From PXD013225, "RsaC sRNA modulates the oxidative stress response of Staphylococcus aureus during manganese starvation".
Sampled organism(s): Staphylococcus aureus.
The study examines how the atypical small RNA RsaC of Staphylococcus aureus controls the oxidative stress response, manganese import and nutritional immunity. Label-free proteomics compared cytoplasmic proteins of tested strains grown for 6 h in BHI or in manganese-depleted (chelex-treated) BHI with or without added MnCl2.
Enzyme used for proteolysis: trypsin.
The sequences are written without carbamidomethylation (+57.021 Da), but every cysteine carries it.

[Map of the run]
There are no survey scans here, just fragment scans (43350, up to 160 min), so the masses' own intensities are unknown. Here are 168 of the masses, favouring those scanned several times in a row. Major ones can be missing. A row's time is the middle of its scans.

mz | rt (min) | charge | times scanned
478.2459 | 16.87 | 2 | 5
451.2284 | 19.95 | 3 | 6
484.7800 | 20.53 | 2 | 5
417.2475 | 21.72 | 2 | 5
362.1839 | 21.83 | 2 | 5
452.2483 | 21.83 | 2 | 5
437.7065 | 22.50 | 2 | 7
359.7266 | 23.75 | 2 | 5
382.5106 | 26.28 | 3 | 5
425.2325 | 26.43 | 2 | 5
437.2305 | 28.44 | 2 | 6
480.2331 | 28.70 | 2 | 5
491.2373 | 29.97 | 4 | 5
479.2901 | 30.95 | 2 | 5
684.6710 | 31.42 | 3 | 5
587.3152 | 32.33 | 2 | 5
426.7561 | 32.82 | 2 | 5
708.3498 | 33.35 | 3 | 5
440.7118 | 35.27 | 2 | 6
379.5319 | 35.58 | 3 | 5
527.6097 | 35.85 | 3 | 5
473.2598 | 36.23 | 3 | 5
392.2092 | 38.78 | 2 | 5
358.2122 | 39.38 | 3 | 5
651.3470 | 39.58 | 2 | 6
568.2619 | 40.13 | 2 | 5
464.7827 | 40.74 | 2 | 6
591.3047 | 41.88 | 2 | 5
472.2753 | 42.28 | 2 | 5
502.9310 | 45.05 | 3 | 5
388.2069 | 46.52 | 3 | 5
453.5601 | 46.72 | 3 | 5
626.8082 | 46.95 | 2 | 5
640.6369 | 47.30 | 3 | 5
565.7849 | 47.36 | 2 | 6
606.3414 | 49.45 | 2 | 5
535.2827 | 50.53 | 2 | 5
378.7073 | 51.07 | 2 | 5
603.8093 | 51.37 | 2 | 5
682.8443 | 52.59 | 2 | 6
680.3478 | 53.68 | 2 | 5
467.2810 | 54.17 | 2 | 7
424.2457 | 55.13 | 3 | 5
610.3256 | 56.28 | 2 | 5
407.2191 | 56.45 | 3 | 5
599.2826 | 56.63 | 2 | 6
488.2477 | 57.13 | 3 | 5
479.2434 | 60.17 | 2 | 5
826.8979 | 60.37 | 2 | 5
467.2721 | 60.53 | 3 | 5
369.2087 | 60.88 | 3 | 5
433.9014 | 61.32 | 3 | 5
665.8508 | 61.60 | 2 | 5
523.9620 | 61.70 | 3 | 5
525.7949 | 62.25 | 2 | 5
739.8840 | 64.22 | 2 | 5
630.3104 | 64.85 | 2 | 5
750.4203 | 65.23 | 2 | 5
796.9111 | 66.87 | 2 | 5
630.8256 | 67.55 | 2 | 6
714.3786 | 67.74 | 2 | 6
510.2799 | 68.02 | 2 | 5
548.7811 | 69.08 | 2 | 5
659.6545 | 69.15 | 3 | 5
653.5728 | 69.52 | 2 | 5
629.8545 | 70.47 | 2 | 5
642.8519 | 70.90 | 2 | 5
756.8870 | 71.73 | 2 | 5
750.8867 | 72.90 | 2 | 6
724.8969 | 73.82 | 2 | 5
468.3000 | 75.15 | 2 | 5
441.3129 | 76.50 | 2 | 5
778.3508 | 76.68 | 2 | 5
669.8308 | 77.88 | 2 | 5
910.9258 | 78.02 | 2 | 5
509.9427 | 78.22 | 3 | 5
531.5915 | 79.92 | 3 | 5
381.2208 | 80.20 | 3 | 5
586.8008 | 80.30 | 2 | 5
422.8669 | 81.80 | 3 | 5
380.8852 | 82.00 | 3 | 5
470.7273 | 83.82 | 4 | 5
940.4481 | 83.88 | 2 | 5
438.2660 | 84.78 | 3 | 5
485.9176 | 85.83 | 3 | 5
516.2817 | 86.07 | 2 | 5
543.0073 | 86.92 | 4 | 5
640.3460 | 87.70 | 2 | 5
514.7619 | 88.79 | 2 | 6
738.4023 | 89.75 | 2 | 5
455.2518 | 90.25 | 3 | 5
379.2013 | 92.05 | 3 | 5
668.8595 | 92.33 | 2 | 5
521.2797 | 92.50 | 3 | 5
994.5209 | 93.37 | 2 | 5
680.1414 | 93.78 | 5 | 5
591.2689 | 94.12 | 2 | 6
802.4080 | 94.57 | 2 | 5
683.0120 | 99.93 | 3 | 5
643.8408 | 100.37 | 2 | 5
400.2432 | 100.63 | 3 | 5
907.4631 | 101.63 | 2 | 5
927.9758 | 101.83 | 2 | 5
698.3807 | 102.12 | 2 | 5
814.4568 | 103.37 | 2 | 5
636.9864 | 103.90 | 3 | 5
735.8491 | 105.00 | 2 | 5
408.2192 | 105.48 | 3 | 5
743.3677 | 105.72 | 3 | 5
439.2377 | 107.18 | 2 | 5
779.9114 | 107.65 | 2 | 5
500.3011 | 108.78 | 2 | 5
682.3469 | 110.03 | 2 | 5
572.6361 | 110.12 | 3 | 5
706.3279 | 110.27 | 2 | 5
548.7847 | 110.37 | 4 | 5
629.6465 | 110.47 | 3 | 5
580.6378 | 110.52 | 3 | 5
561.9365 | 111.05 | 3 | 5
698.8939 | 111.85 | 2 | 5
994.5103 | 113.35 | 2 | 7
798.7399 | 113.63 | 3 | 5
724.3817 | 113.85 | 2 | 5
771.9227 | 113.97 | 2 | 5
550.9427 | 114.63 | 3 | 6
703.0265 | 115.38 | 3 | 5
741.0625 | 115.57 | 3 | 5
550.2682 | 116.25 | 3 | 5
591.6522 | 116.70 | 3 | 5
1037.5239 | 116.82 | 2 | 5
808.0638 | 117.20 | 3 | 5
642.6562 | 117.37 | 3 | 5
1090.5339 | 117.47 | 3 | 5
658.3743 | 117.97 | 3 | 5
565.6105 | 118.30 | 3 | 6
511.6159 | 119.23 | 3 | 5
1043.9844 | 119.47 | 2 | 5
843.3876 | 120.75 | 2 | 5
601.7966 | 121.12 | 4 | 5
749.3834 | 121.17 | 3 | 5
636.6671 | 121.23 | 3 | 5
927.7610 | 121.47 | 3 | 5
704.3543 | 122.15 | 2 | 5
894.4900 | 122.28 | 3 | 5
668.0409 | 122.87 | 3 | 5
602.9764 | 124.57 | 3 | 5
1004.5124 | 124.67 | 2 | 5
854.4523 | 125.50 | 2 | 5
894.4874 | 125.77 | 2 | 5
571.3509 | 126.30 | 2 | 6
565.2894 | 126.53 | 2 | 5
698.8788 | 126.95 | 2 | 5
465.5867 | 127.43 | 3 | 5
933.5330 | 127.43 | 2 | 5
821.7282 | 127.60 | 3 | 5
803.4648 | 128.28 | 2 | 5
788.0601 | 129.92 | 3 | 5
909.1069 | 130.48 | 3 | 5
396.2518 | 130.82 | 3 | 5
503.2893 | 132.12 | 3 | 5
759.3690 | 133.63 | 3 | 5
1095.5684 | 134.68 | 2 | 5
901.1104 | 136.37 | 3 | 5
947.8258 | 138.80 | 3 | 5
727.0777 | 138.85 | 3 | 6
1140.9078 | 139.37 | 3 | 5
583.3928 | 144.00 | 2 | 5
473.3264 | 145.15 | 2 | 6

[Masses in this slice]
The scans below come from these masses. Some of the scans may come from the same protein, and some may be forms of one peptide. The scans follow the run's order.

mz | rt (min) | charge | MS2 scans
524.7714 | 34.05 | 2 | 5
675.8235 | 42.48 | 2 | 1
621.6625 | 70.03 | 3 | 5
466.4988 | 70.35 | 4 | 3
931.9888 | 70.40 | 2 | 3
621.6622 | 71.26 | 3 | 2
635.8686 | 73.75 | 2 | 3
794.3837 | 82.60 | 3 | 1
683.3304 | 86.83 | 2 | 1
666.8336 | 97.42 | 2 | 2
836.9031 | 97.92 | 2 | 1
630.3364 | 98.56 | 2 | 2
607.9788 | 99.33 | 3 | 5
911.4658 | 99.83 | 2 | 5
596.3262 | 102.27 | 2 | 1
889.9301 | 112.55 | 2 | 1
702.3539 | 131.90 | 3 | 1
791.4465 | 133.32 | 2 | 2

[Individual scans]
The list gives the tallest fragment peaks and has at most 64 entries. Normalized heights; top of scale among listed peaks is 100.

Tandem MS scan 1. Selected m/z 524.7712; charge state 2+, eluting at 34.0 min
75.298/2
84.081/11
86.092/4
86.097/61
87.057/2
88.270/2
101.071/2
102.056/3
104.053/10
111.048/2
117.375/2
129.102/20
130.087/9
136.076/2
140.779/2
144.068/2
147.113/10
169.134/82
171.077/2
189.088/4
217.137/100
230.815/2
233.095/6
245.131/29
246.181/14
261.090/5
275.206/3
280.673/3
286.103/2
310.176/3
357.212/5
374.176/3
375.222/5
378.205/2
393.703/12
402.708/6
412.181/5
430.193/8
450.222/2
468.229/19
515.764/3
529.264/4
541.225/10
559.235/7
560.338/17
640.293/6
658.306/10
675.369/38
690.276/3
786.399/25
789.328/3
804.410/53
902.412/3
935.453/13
Call: no peptide assigned

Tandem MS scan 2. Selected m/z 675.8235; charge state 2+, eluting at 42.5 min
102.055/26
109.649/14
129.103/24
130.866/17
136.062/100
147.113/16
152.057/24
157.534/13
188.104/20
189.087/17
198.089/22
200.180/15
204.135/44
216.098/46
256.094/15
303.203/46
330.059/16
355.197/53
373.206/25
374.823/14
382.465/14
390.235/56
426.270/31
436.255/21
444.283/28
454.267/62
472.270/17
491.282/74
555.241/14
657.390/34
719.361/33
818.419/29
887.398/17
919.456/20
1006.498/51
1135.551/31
Call: NTESTVEETNVK
Certainty: 99%
Labelled peaks: 102.055 [Imm-E] | 129.103 [y1-H2O] | 147.113 [y1] | 188.104 [a2] | 198.089 [b2-H2O] | 216.098 [b2] | 719.361 [y6] | 818.419 [y7] | 919.456 [y8] | 1006.498 [y9] | 1135.551 [y10]

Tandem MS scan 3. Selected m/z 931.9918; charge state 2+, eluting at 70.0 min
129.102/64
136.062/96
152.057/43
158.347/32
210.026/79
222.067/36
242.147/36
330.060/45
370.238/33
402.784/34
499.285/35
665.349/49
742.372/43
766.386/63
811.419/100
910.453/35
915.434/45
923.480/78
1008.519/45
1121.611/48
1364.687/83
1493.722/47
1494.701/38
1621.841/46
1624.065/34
Call: IQKENEINKTYQAQR
Certainty: 99%
Labelled peaks: 242.147 [b2] | 370.238 [b3] | 499.285 [b4] | 665.349 [y5] | 742.372 [b6] | 766.386 [y6] | 811.419 [y13++] | 923.480 [p-NH3++] | 1008.519 [y8] | 1121.611 [y9] | 1364.687 [y11] | 1493.722 [y12] | 1621.841 [y13]

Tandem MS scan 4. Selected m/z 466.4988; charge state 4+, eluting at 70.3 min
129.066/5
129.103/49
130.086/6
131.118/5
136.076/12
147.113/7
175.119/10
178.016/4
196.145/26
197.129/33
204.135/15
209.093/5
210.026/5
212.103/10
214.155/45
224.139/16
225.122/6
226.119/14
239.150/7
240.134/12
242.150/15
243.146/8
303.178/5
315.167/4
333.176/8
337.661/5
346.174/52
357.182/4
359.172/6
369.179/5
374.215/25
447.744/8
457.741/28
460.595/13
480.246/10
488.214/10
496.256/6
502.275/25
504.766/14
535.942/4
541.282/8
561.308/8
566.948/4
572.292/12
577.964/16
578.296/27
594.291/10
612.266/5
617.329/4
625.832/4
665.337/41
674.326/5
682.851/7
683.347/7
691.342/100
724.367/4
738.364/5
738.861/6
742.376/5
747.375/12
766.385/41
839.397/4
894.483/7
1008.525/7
The same neutral mass as scan 3, at another charge and at about the same time. Recurring here: scan 3's b2, b6, y5, y6 and y8.
Call: IQKENEINKTYQAQR
Certainty: 99%
Labelled peaks: 136.076 [Imm-Y] | 175.119 [y1] | 214.155 [a2] | 224.139 [b2-H2O] | 225.122 [b2-NH3] | 242.150 [b2] | 243.146 [int(NK)] | 303.178 [y2] | 333.176 [y5++] | 374.215 [y3] | 447.744 [y7++] | 496.256 [y8-NH3++] | 502.275 [y4] | 504.766 [y8++] | 541.282 [y13+++] | 561.308 [y9++] | 625.832 [y10++] | 665.337 [y5] | 682.851 [y11++] | 683.347 [y11++ 13C] | 724.367 [b6-H2O] | 738.364 [y12-H2O++] | 738.861 [y12-NH3++] | 742.376 [b6] | 747.375 [y12++] | 766.385 [y6] | 894.483 [y7] | 1008.525 [y8]

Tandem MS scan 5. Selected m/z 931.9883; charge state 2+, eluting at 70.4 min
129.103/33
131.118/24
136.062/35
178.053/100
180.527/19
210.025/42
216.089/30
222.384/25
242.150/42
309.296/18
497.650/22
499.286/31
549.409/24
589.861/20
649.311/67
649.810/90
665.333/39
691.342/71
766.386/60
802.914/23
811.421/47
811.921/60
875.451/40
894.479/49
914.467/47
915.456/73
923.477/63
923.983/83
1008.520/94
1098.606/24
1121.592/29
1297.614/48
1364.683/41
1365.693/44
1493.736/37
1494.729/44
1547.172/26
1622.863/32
The same neutral mass as scan 4, at another charge and at about the same time. Recurring here: scan 4's b2, y5, y6, y7 and y8.
Call: IQKENEINKTYQAQR
Certainty: 99%
Labelled peaks: 242.150 [b2] | 499.286 [b4] | 665.333 [y5] | 766.386 [y6] | 802.914 [y13-NH3++] | 811.421 [y13++] | 811.921 [y13++ 13C] | 875.451 [y14++] | 894.479 [y7] | 923.477 [p-NH3++] | 923.983 [p-NH3++ 13C] | 1008.520 [y8] | 1121.592 [y9] | 1364.683 [y11] | 1365.693 [y11 13C] | 1493.736 [y12] | 1494.729 [y12 13C]

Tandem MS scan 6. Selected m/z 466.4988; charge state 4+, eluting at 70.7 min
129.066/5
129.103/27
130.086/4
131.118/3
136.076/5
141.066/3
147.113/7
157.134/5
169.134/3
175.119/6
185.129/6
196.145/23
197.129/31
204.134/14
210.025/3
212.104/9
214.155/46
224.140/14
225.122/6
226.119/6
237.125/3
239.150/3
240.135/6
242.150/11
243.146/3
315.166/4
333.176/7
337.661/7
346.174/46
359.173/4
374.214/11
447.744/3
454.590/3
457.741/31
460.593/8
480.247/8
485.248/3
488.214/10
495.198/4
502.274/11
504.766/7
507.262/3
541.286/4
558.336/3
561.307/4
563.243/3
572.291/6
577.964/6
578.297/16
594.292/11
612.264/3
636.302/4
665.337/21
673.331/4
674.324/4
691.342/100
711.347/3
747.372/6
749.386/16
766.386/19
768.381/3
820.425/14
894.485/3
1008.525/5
Same precursor as scan 4 and at about the same time. Shared peaks include scan 4's y6, y7, y7++, y8, y8++, y9++, y12++ and y13+++.
Call: IQKENEINKTYQAQR
Certainty: 99%
Labelled peaks: 136.076 [Imm-Y] | 175.119 [y1] | 214.155 [a2] | 224.140 [b2-H2O] | 225.122 [b2-NH3] | 242.150 [b2] | 333.176 [y5++] | 374.214 [y3] | 447.744 [y7++] | 502.274 [y4] | 504.766 [y8++] | 541.286 [y13+++] | 561.307 [y9++] | 665.337 [y5] | 747.372 [y12++] | 766.386 [y6] | 894.485 [y7] | 1008.525 [y8]

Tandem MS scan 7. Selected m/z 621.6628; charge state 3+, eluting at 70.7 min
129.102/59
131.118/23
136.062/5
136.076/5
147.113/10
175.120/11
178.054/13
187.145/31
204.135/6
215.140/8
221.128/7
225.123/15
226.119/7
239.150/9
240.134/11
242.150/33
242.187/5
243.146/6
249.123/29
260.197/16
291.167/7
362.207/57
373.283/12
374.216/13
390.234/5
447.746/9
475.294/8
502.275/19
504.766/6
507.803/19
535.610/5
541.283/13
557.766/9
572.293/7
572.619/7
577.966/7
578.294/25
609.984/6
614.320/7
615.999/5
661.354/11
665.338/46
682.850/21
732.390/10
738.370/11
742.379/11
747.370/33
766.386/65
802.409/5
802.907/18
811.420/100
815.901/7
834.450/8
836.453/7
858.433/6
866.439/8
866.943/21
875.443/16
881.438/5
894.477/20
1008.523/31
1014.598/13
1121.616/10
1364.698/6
Same neutral mass as scan 4, at another charge and at about the same time. Recurring here: scan 4's y6, y7, y7++, y8, y8++, y11++, y12++ and y13+++.
Call: IQKENEINKTYQAQR
Certainty: 99%
Labelled peaks: 136.076 [Imm-Y] | 175.120 [y1] | 225.123 [b2-NH3] | 242.150 [b2] | 243.146 [int(NK)] | 374.216 [y3] | 447.746 [y7++] | 502.275 [y4] | 504.766 [y8++] | 541.283 [y13+++] | 665.338 [y5] | 682.850 [y11++] | 738.370 [y12-H2O++] | 742.379 [b6] | 747.370 [y12++] | 766.386 [y6] | 802.409 [y13-H2O++] | 802.907 [y13-NH3++] | 811.420 [y13++] | 866.439 [y14-H2O++] | 866.943 [y14-NH3++] | 875.443 [y14++] | 894.477 [y7] | 1008.523 [y8] | 1121.616 [y9] | 1364.698 [y11]

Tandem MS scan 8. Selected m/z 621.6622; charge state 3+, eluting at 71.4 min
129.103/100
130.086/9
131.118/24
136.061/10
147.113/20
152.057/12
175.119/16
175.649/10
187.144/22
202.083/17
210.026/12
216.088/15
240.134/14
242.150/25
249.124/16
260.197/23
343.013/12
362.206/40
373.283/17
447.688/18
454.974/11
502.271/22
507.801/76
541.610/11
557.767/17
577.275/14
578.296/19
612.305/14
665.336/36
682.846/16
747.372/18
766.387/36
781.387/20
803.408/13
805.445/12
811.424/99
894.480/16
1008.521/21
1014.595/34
Same neutral mass as scan 4, in a different charge state. Shared peaks include that scan's y1, y4, y5, y6, y7, y8, y11++ and y12++.
Call: IQKENEINKTYQAQR
Certainty: 99%
Labelled peaks: 175.119 [y1] | 242.150 [b2] | 502.271 [y4] | 665.336 [y5] | 682.846 [y11++] | 747.372 [y12++] | 766.387 [y6] | 811.424 [y13++] | 894.480 [y7] | 1008.521 [y8]

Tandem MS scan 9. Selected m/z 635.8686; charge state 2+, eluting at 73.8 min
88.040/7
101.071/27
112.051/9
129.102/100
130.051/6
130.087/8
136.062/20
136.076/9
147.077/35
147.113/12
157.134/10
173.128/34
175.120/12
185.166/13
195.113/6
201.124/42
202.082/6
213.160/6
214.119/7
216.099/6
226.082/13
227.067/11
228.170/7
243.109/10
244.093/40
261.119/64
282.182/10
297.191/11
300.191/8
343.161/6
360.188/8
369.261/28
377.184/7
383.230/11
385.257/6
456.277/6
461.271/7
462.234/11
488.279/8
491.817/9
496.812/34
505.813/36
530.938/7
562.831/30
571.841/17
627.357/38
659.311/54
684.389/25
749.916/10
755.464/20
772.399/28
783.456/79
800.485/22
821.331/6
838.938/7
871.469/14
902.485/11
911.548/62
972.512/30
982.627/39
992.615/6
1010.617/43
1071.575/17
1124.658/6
Call: VLRPSMVKVNQ
Certainty: 99%
Labelled peaks: 101.071 [Imm-Q] | 130.051 [y1-NH3] | 147.077 [y1] | 185.166 [a2] | 213.160 [b2] | 214.119 [int(VN)] | 228.170 [int(VK)] | 243.109 [y2-H2O] | 244.093 [y2-NH3] | 261.119 [y2] | 343.161 [y3-NH3] | 360.188 [y3] | 369.261 [b3] | 383.230 [b7-H2O++] | 456.277 [b8++] | 488.279 [y4] | 496.812 [b9-H2O++] | 505.813 [b9++] | 562.831 [b10++] | 627.357 [p-NH3++] | 684.389 [b6] | 755.464 [a7] | 783.456 [b7] | 902.485 [y8] | 911.548 [b8] | 982.627 [a9] | 992.615 [b9-H2O] | 1010.617 [b9] | 1124.658 [b10]
Apparently also in the isolation window: TVVTVLPSNGER, charge 2, m/z 636.35; its peaks: 175.120 [y1] | 201.124 [b2] | 300.191 [b3] | 659.311 [y6] | 772.399 [y7] | 871.469 [y8] | 972.512 [y9] | 1071.575 [y10]

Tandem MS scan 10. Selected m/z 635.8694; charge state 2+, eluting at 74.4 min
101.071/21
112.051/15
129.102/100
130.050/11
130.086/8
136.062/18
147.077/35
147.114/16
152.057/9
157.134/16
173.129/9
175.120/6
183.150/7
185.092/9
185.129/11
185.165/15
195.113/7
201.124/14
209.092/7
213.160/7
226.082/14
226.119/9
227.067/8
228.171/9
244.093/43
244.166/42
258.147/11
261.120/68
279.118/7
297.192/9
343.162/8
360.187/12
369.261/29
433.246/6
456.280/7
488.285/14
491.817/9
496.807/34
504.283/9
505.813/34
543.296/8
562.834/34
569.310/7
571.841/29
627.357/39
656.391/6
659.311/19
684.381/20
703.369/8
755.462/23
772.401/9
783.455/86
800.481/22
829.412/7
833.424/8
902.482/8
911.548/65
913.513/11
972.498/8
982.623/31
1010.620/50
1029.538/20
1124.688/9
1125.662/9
Same precursor as scan 9. Shared peaks include that scan's b9, b9++, b10++, y1, y2, y3, y4 and y8.
Call: VLRPSMVKVNQ
Certainty: 99%
Labelled peaks: 101.071 [Imm-Q] | 130.050 [y1-NH3] | 147.077 [y1] | 185.092 [int(PS)] | 185.165 [a2] | 213.160 [b2] | 228.171 [int(VK)] | 244.093 [y2-NH3] | 261.120 [y2] | 343.162 [y3-NH3] | 360.187 [y3] | 369.261 [b3] | 456.280 [b8++] | 488.285 [y4] | 496.807 [b9-H2O++] | 505.813 [b9++] | 543.296 [int(PSMVK)] | 562.834 [b10++] | 627.357 [p-NH3++] | 656.391 [a6] | 684.381 [b6] | 755.462 [a7] | 783.455 [b7] | 902.482 [y8] | 911.548 [b8] | 982.623 [a9] | 1010.620 [b9]

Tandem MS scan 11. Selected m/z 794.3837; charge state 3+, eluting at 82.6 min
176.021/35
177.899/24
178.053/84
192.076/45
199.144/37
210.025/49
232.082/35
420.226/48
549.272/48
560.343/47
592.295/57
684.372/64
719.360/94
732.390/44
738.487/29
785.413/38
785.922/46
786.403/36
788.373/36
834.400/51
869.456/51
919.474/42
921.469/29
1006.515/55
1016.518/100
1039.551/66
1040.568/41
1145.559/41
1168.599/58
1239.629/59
Against scan 2, this peptide measures about 1030.50 Da heavier. The peaks in common include scan 2's y6, y8 and y9.
Call: TNKDESVEKNTESTVEETNVK
Certainty: 60%
Labelled peaks: 719.360 [y6] | 788.373 [p-H2O+++] | 919.474 [y8] | 1006.515 [y9] | 1145.559 [b10]

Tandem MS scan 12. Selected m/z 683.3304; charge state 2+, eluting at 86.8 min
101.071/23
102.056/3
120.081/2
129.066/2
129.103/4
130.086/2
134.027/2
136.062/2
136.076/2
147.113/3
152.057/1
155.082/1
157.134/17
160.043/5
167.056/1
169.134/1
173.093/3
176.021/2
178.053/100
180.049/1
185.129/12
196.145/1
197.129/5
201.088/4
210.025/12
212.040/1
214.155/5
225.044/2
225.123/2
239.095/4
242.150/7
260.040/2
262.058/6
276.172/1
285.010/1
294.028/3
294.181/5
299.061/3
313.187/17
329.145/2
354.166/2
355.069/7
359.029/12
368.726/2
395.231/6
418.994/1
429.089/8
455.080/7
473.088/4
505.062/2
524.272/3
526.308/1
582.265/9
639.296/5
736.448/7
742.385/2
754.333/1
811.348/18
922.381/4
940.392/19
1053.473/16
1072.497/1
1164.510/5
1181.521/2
Call: ALQIEGDDETFK
Certainty: 99%
Labelled peaks: 101.071 [Imm-Q] | 102.056 [Imm-E] | 120.081 [Imm-F] | 129.103 [y1-H2O] | 130.086 [y1-NH3] | 147.113 [y1] | 157.134 [a2] | 185.129 [b2] | 276.172 [y2-H2O] | 294.181 [y2] | 313.187 [b3] | 395.231 [y3] | 524.272 [y4] | 582.265 [y10-H2O++] | 639.296 [y5] | 754.333 [y6] | 811.348 [y7] | 922.381 [y8-H2O] | 940.392 [y8] | 1053.473 [y9] | 1164.510 [y10-NH3]

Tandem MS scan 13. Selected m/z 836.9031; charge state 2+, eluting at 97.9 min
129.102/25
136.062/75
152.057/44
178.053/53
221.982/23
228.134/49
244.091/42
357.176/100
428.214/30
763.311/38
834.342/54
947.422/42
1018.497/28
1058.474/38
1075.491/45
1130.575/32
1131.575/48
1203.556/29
Call: INELQQLADENEEK
Certainty: 99%
Labelled peaks: 129.102 [y1-H2O] | 228.134 [b2] | 244.091 [int(NE)] | 357.176 [b3] | 428.214 [int(QLAD)] | 763.311 [y6] | 834.342 [y7] | 1058.474 [y9-NH3] | 1075.491 [y9] | 1203.556 [y10]

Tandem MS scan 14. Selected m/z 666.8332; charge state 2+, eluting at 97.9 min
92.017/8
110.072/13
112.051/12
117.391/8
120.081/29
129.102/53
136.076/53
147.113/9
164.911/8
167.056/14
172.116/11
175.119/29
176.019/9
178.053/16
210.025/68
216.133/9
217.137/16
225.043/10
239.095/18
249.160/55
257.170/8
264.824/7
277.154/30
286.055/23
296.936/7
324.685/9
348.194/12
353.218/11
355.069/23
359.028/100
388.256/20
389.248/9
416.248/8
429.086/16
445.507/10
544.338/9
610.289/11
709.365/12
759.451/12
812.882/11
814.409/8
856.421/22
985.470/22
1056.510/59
Call: LYAEFENYKR
Certainty: 99%
Labelled peaks: 120.081 [Imm-F] | 136.076 [Imm-Y] | 175.119 [y1] | 249.160 [a2] | 277.154 [b2] | 348.194 [b3] | 610.289 [y9++] | 709.365 [y5] | 856.421 [y6] | 985.470 [y7] | 1056.510 [y8]

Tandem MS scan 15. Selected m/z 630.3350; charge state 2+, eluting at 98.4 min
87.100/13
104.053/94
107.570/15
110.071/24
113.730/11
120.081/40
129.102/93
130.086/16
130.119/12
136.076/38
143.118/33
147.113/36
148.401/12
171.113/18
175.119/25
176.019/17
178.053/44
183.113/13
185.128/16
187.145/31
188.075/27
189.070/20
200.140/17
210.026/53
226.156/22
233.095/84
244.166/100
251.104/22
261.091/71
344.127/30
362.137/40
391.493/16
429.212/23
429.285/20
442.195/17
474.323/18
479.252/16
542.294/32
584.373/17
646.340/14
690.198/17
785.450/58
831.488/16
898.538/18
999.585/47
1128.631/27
Call: METLNSINIPK
Certainty: 99%
Labelled peaks: 104.053 [Imm-M] | 129.102 [y1-H2O] | 130.086 [y1-NH3] | 147.113 [y1] | 226.156 [y2-H2O] | 233.095 [a2] | 244.166 [y2] | 261.091 [b2] | 344.127 [b3-H2O] | 362.137 [b3] | 429.212 [int(NSIN)] | 584.373 [y5] | 785.450 [y7] | 898.538 [y8] | 999.585 [y9] | 1128.631 [y10]

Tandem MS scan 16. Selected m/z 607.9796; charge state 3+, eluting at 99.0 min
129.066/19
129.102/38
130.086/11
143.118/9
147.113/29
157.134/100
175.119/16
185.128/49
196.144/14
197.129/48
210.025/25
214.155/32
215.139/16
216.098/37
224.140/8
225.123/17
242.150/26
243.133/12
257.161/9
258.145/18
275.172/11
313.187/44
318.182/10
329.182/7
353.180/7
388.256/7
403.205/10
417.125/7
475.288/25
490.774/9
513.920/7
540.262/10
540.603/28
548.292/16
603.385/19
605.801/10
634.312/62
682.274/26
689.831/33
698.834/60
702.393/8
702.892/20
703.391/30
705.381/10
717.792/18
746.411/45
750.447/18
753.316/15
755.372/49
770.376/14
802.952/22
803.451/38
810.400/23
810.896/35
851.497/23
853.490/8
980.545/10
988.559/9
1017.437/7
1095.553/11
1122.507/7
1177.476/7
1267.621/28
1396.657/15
Compared with scan 12, this peptide measures about 456.27 Da heavier. The peaks in common include scan 12's b2, b3 and y1. Moved by the same mass: scan 12's y2 to 750.447 (y6 here), y3 to 851.497 (y7 here), y4 to 980.545 (y8 here), y7 to 1267.621 (y11 here), y8 to 1396.657 (y12 here).
Call: ALQIEGDDETFKSLQK
Certainty: 99%
Labelled peaks: 129.102 [y1-H2O] | 130.086 [y1-NH3] | 147.113 [y1] | 157.134 [a2] | 185.128 [b2] | 214.155 [int(LQ-CO)] | 215.139 [int(IE-CO)] | 225.123 [int(IE-H2O)] | 242.150 [int(LQ)] | 243.133 [int(IE)] | 257.161 [y2-H2O] | 258.145 [y2-NH3] | 275.172 [y2] | 313.187 [b3] | 329.182 [int(SLQ)] | 388.256 [y3] | 417.125 [int(EGDD)] | 475.288 [y4] | 490.774 [y8++] | 548.292 [y9++] | 603.385 [y5] | 605.801 [y10++] | 634.312 [y11++] | 689.831 [y12-H2O++] | 698.834 [y12++] | 750.447 [y6] | 755.372 [y13++] | 810.400 [y14-H2O++] | 810.896 [y14-NH3++] | 851.497 [y7] | 980.545 [y8] | 1267.621 [y11] | 1396.657 [y12]

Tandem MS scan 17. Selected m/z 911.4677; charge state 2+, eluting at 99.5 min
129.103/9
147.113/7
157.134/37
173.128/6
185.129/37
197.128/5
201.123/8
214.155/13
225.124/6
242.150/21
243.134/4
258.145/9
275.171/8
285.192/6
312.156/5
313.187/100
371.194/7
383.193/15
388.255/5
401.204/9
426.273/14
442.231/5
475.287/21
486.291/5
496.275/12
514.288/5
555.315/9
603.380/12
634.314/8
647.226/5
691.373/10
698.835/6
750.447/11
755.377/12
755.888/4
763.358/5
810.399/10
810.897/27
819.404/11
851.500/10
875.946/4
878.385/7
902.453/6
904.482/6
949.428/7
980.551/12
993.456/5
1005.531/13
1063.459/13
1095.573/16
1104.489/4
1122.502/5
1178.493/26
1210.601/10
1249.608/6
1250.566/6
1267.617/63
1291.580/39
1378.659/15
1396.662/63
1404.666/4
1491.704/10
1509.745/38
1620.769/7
Same neutral mass as scan 16, at another charge and at about the same time. Shared peaks include that scan's y6, y7, y8, y11, y11++, y12, y12++ and y13++.
Call: ALQIEGDDETFKSLQK
Certainty: 99%
Labelled peaks: 129.103 [y1-H2O] | 147.113 [y1] | 157.134 [a2] | 173.128 [int(SL-CO)] | 185.129 [b2] | 201.123 [int(SL)] | 214.155 [int(LQ-CO)] | 225.124 [int(IE-H2O)] | 242.150 [int(LQ)] | 243.134 [int(IE)] | 258.145 [y2-NH3] | 275.171 [y2] | 285.192 [a3] | 313.187 [b3] | 371.194 [int(QIE)] | 388.255 [y3] | 426.273 [b4] | 475.287 [y4] | 555.315 [b5] | 603.380 [y5] | 634.314 [y11++] | 698.835 [y12++] | 750.447 [y6] | 755.377 [y13++] | 810.399 [y14-H2O++] | 810.897 [y14-NH3++] | 819.404 [y14++] | 851.500 [y7] | 875.946 [y15++] | 902.453 [p-H2O++] | 980.551 [y8] | 1095.573 [y9] | 1210.601 [y10] | 1249.608 [y11-H2O] | 1267.617 [y11] | 1378.659 [y12-H2O] | 1396.662 [y12] | 1509.745 [y13] | 1620.769 [y14-NH3]

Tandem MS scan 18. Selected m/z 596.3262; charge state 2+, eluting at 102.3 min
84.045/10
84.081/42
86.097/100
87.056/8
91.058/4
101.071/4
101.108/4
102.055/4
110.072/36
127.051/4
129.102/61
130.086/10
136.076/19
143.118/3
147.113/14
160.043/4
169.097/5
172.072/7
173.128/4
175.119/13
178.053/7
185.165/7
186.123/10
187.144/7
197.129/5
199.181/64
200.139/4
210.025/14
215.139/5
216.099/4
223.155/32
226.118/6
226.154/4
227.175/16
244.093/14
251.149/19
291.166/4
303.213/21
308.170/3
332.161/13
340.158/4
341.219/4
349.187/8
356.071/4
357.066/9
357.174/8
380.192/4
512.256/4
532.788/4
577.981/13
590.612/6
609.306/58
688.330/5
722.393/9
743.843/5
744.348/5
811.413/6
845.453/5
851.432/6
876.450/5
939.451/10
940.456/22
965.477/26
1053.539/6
Call: LINEIPYAMK
Certainty: 99%
Labelled peaks: 84.045 [Imm-E-H2O] | 84.081 [Imm-K-NH3] | 86.097 [Imm-L/I] | 87.056 [Imm-N] | 101.108 [Imm-K] | 102.055 [Imm-E] | 129.102 [y1-H2O] | 130.086 [y1-NH3] | 136.076 [Imm-Y] | 147.113 [y1] | 199.181 [a2] | 216.099 [int(NE-CO)] | 227.175 [b2] | 244.093 [int(NE)] | 332.161 [y3-NH3] | 341.219 [b3] | 349.187 [y3] | 357.174 [int(INE)] | 512.256 [y4] | 609.306 [y5] | 722.393 [y6] | 851.432 [y7] | 965.477 [y8]

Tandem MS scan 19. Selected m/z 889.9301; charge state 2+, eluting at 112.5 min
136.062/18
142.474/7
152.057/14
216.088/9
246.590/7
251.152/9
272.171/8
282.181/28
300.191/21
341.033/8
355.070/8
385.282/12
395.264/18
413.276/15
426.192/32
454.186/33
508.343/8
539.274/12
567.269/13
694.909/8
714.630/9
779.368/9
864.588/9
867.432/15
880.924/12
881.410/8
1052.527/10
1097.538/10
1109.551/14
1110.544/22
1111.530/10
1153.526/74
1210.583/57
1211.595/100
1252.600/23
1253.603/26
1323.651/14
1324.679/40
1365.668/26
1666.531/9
Call: no reliable match
A peptide near this m/z would explain some peaks: LSVILVGNDGASQSYVR, charge 2, m/z 889.48; its peaks: 300.191 [b3] | 413.276 [b4] | 867.432 [y8] | 1153.526 [y11] | 1252.600 [y12] | 1365.668 [y13]

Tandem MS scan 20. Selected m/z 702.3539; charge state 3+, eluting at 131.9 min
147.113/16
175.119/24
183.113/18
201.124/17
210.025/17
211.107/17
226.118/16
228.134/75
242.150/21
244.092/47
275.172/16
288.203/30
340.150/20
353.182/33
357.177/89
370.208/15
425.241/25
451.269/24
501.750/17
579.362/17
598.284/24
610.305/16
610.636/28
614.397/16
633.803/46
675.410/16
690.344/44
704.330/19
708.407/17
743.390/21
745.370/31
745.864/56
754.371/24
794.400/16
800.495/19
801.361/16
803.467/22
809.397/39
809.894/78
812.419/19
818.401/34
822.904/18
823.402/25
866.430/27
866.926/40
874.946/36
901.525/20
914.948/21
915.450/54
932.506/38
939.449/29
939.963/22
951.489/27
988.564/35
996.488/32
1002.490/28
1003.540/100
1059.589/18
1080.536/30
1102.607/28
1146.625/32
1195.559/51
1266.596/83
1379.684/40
Against scan 13, the neutral mass is about 432.25 Da heavier. Recurring here: that scan's b2 and b3. Moved by the same mass: that scan's y6 to 1195.559 (y9 here), y7 to 1266.596 (y10 here).
Call: INELQQLADENEEKYLR
Certainty: 99%
Labelled peaks: 175.119 [y1] | 211.107 [b2-NH3] | 228.134 [b2] | 242.150 [int(LQ)] | 244.092 [int(NE)] | 288.203 [y2] | 340.150 [b3-NH3] | 357.177 [b3] | 370.208 [int(LQQ)] | 451.269 [y3] | 579.362 [y4] | 598.284 [y9++] | 633.803 [y10++] | 690.344 [y11++] | 708.407 [y5] | 745.370 [y12-H2O++] | 745.864 [y12-NH3++] | 754.371 [y12++] | 809.397 [y13-H2O++] | 809.894 [y13-NH3++] | 818.401 [y13++] | 866.430 [y14-NH3++] | 866.926 [y14-NH3++ 13C] | 874.946 [y14++] | 951.489 [y7] | 996.488 [y16++] | 1080.536 [y8] | 1195.559 [y9] | 1266.596 [y10] | 1379.684 [y11]

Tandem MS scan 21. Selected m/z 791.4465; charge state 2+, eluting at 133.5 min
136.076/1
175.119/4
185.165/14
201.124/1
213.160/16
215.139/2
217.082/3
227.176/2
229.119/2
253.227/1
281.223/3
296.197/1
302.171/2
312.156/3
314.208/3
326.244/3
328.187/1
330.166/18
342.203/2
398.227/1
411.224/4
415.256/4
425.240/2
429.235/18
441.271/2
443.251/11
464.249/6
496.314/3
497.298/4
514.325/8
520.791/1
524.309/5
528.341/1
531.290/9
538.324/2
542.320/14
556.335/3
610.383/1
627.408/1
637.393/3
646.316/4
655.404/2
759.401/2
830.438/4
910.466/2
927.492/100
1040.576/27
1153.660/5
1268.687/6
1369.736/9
Call: VLTDILPAIDNIER
Certainty: 99%
Labelled peaks: 175.119 [y1] | 185.165 [a2] | 201.124 [int(DI-CO)] | 213.160 [b2] | 215.139 [int(LT)] | 217.082 [int(TD)] | 227.176 [int(IL)] | 229.119 [int(DI)] | 296.197 [b3-H2O] | 312.156 [int(LTD-H2O)] | 314.208 [b3] | 330.166 [int(LTD)] | 342.203 [int(DIL)] | 411.224 [b4-H2O] | 429.235 [b4] | 443.251 [int(LTDI)] | 464.249 [y8++] | 514.325 [a5] | 520.791 [y9++] | 524.309 [b5-H2O] | 531.290 [y4] | 542.320 [b5] | 627.408 [a6] | 637.393 [b6-H2O] | 646.316 [y5] | 655.404 [b6] | 759.401 [y6] | 830.438 [y7] | 910.466 [y8-NH3] | 927.492 [y8] | 1040.576 [y9] | 1153.660 [y10] | 1268.687 [y11] | 1369.736 [y12]

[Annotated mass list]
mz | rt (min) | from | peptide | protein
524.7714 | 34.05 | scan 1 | unknown | -
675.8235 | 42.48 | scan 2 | NTESTVEETNVK | a variant or close relative of grpE
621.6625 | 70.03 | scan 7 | IQKENEINKTYQAQR | grpE
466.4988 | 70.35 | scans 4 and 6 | IQKENEINKTYQAQR | grpE
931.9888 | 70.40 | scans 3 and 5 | IQKENEINKTYQAQR | grpE
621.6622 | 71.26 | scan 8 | IQKENEINKTYQAQR | grpE
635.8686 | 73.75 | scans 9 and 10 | VLRPSMVKVNQ | grpE
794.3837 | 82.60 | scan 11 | TNKDESVEKNTESTVEETNVK (uncertain) | a variant or close relative of grpE, if the peptide is right
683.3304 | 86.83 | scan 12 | ALQIEGDDETFK | grpE
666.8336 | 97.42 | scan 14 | LYAEFENYKR | grpE
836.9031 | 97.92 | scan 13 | INELQQLADENEEK | grpE
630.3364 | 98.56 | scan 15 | METLNSINIPK | nnrD
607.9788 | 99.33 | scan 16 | ALQIEGDDETFKSLQK | grpE
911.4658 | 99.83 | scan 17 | ALQIEGDDETFKSLQK | grpE
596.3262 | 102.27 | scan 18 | LINEIPYAMK | nnrD
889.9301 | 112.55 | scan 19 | unknown | -
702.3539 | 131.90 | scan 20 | INELQQLADENEEKYLR | grpE
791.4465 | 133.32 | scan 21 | VLTDILPAIDNIER | grpE

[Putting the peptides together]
- Scans 2, 3, 4, 5, 6, 7, 8, 9, 10, 12, 13, 14, 16, 17, 20 and 21: 9 peptides of Protein GrpE (grpE, P63191) or of its close relatives. Scan 11 may belong here too.
- Scans 15 and 18: 2 peptides of ADP-dependent (S)-NAD(P)H-hydrate dehydratase (nnrD, A0A0D1GYV5). These scans cover residues 1-11 and 257-266 of its 270 residues.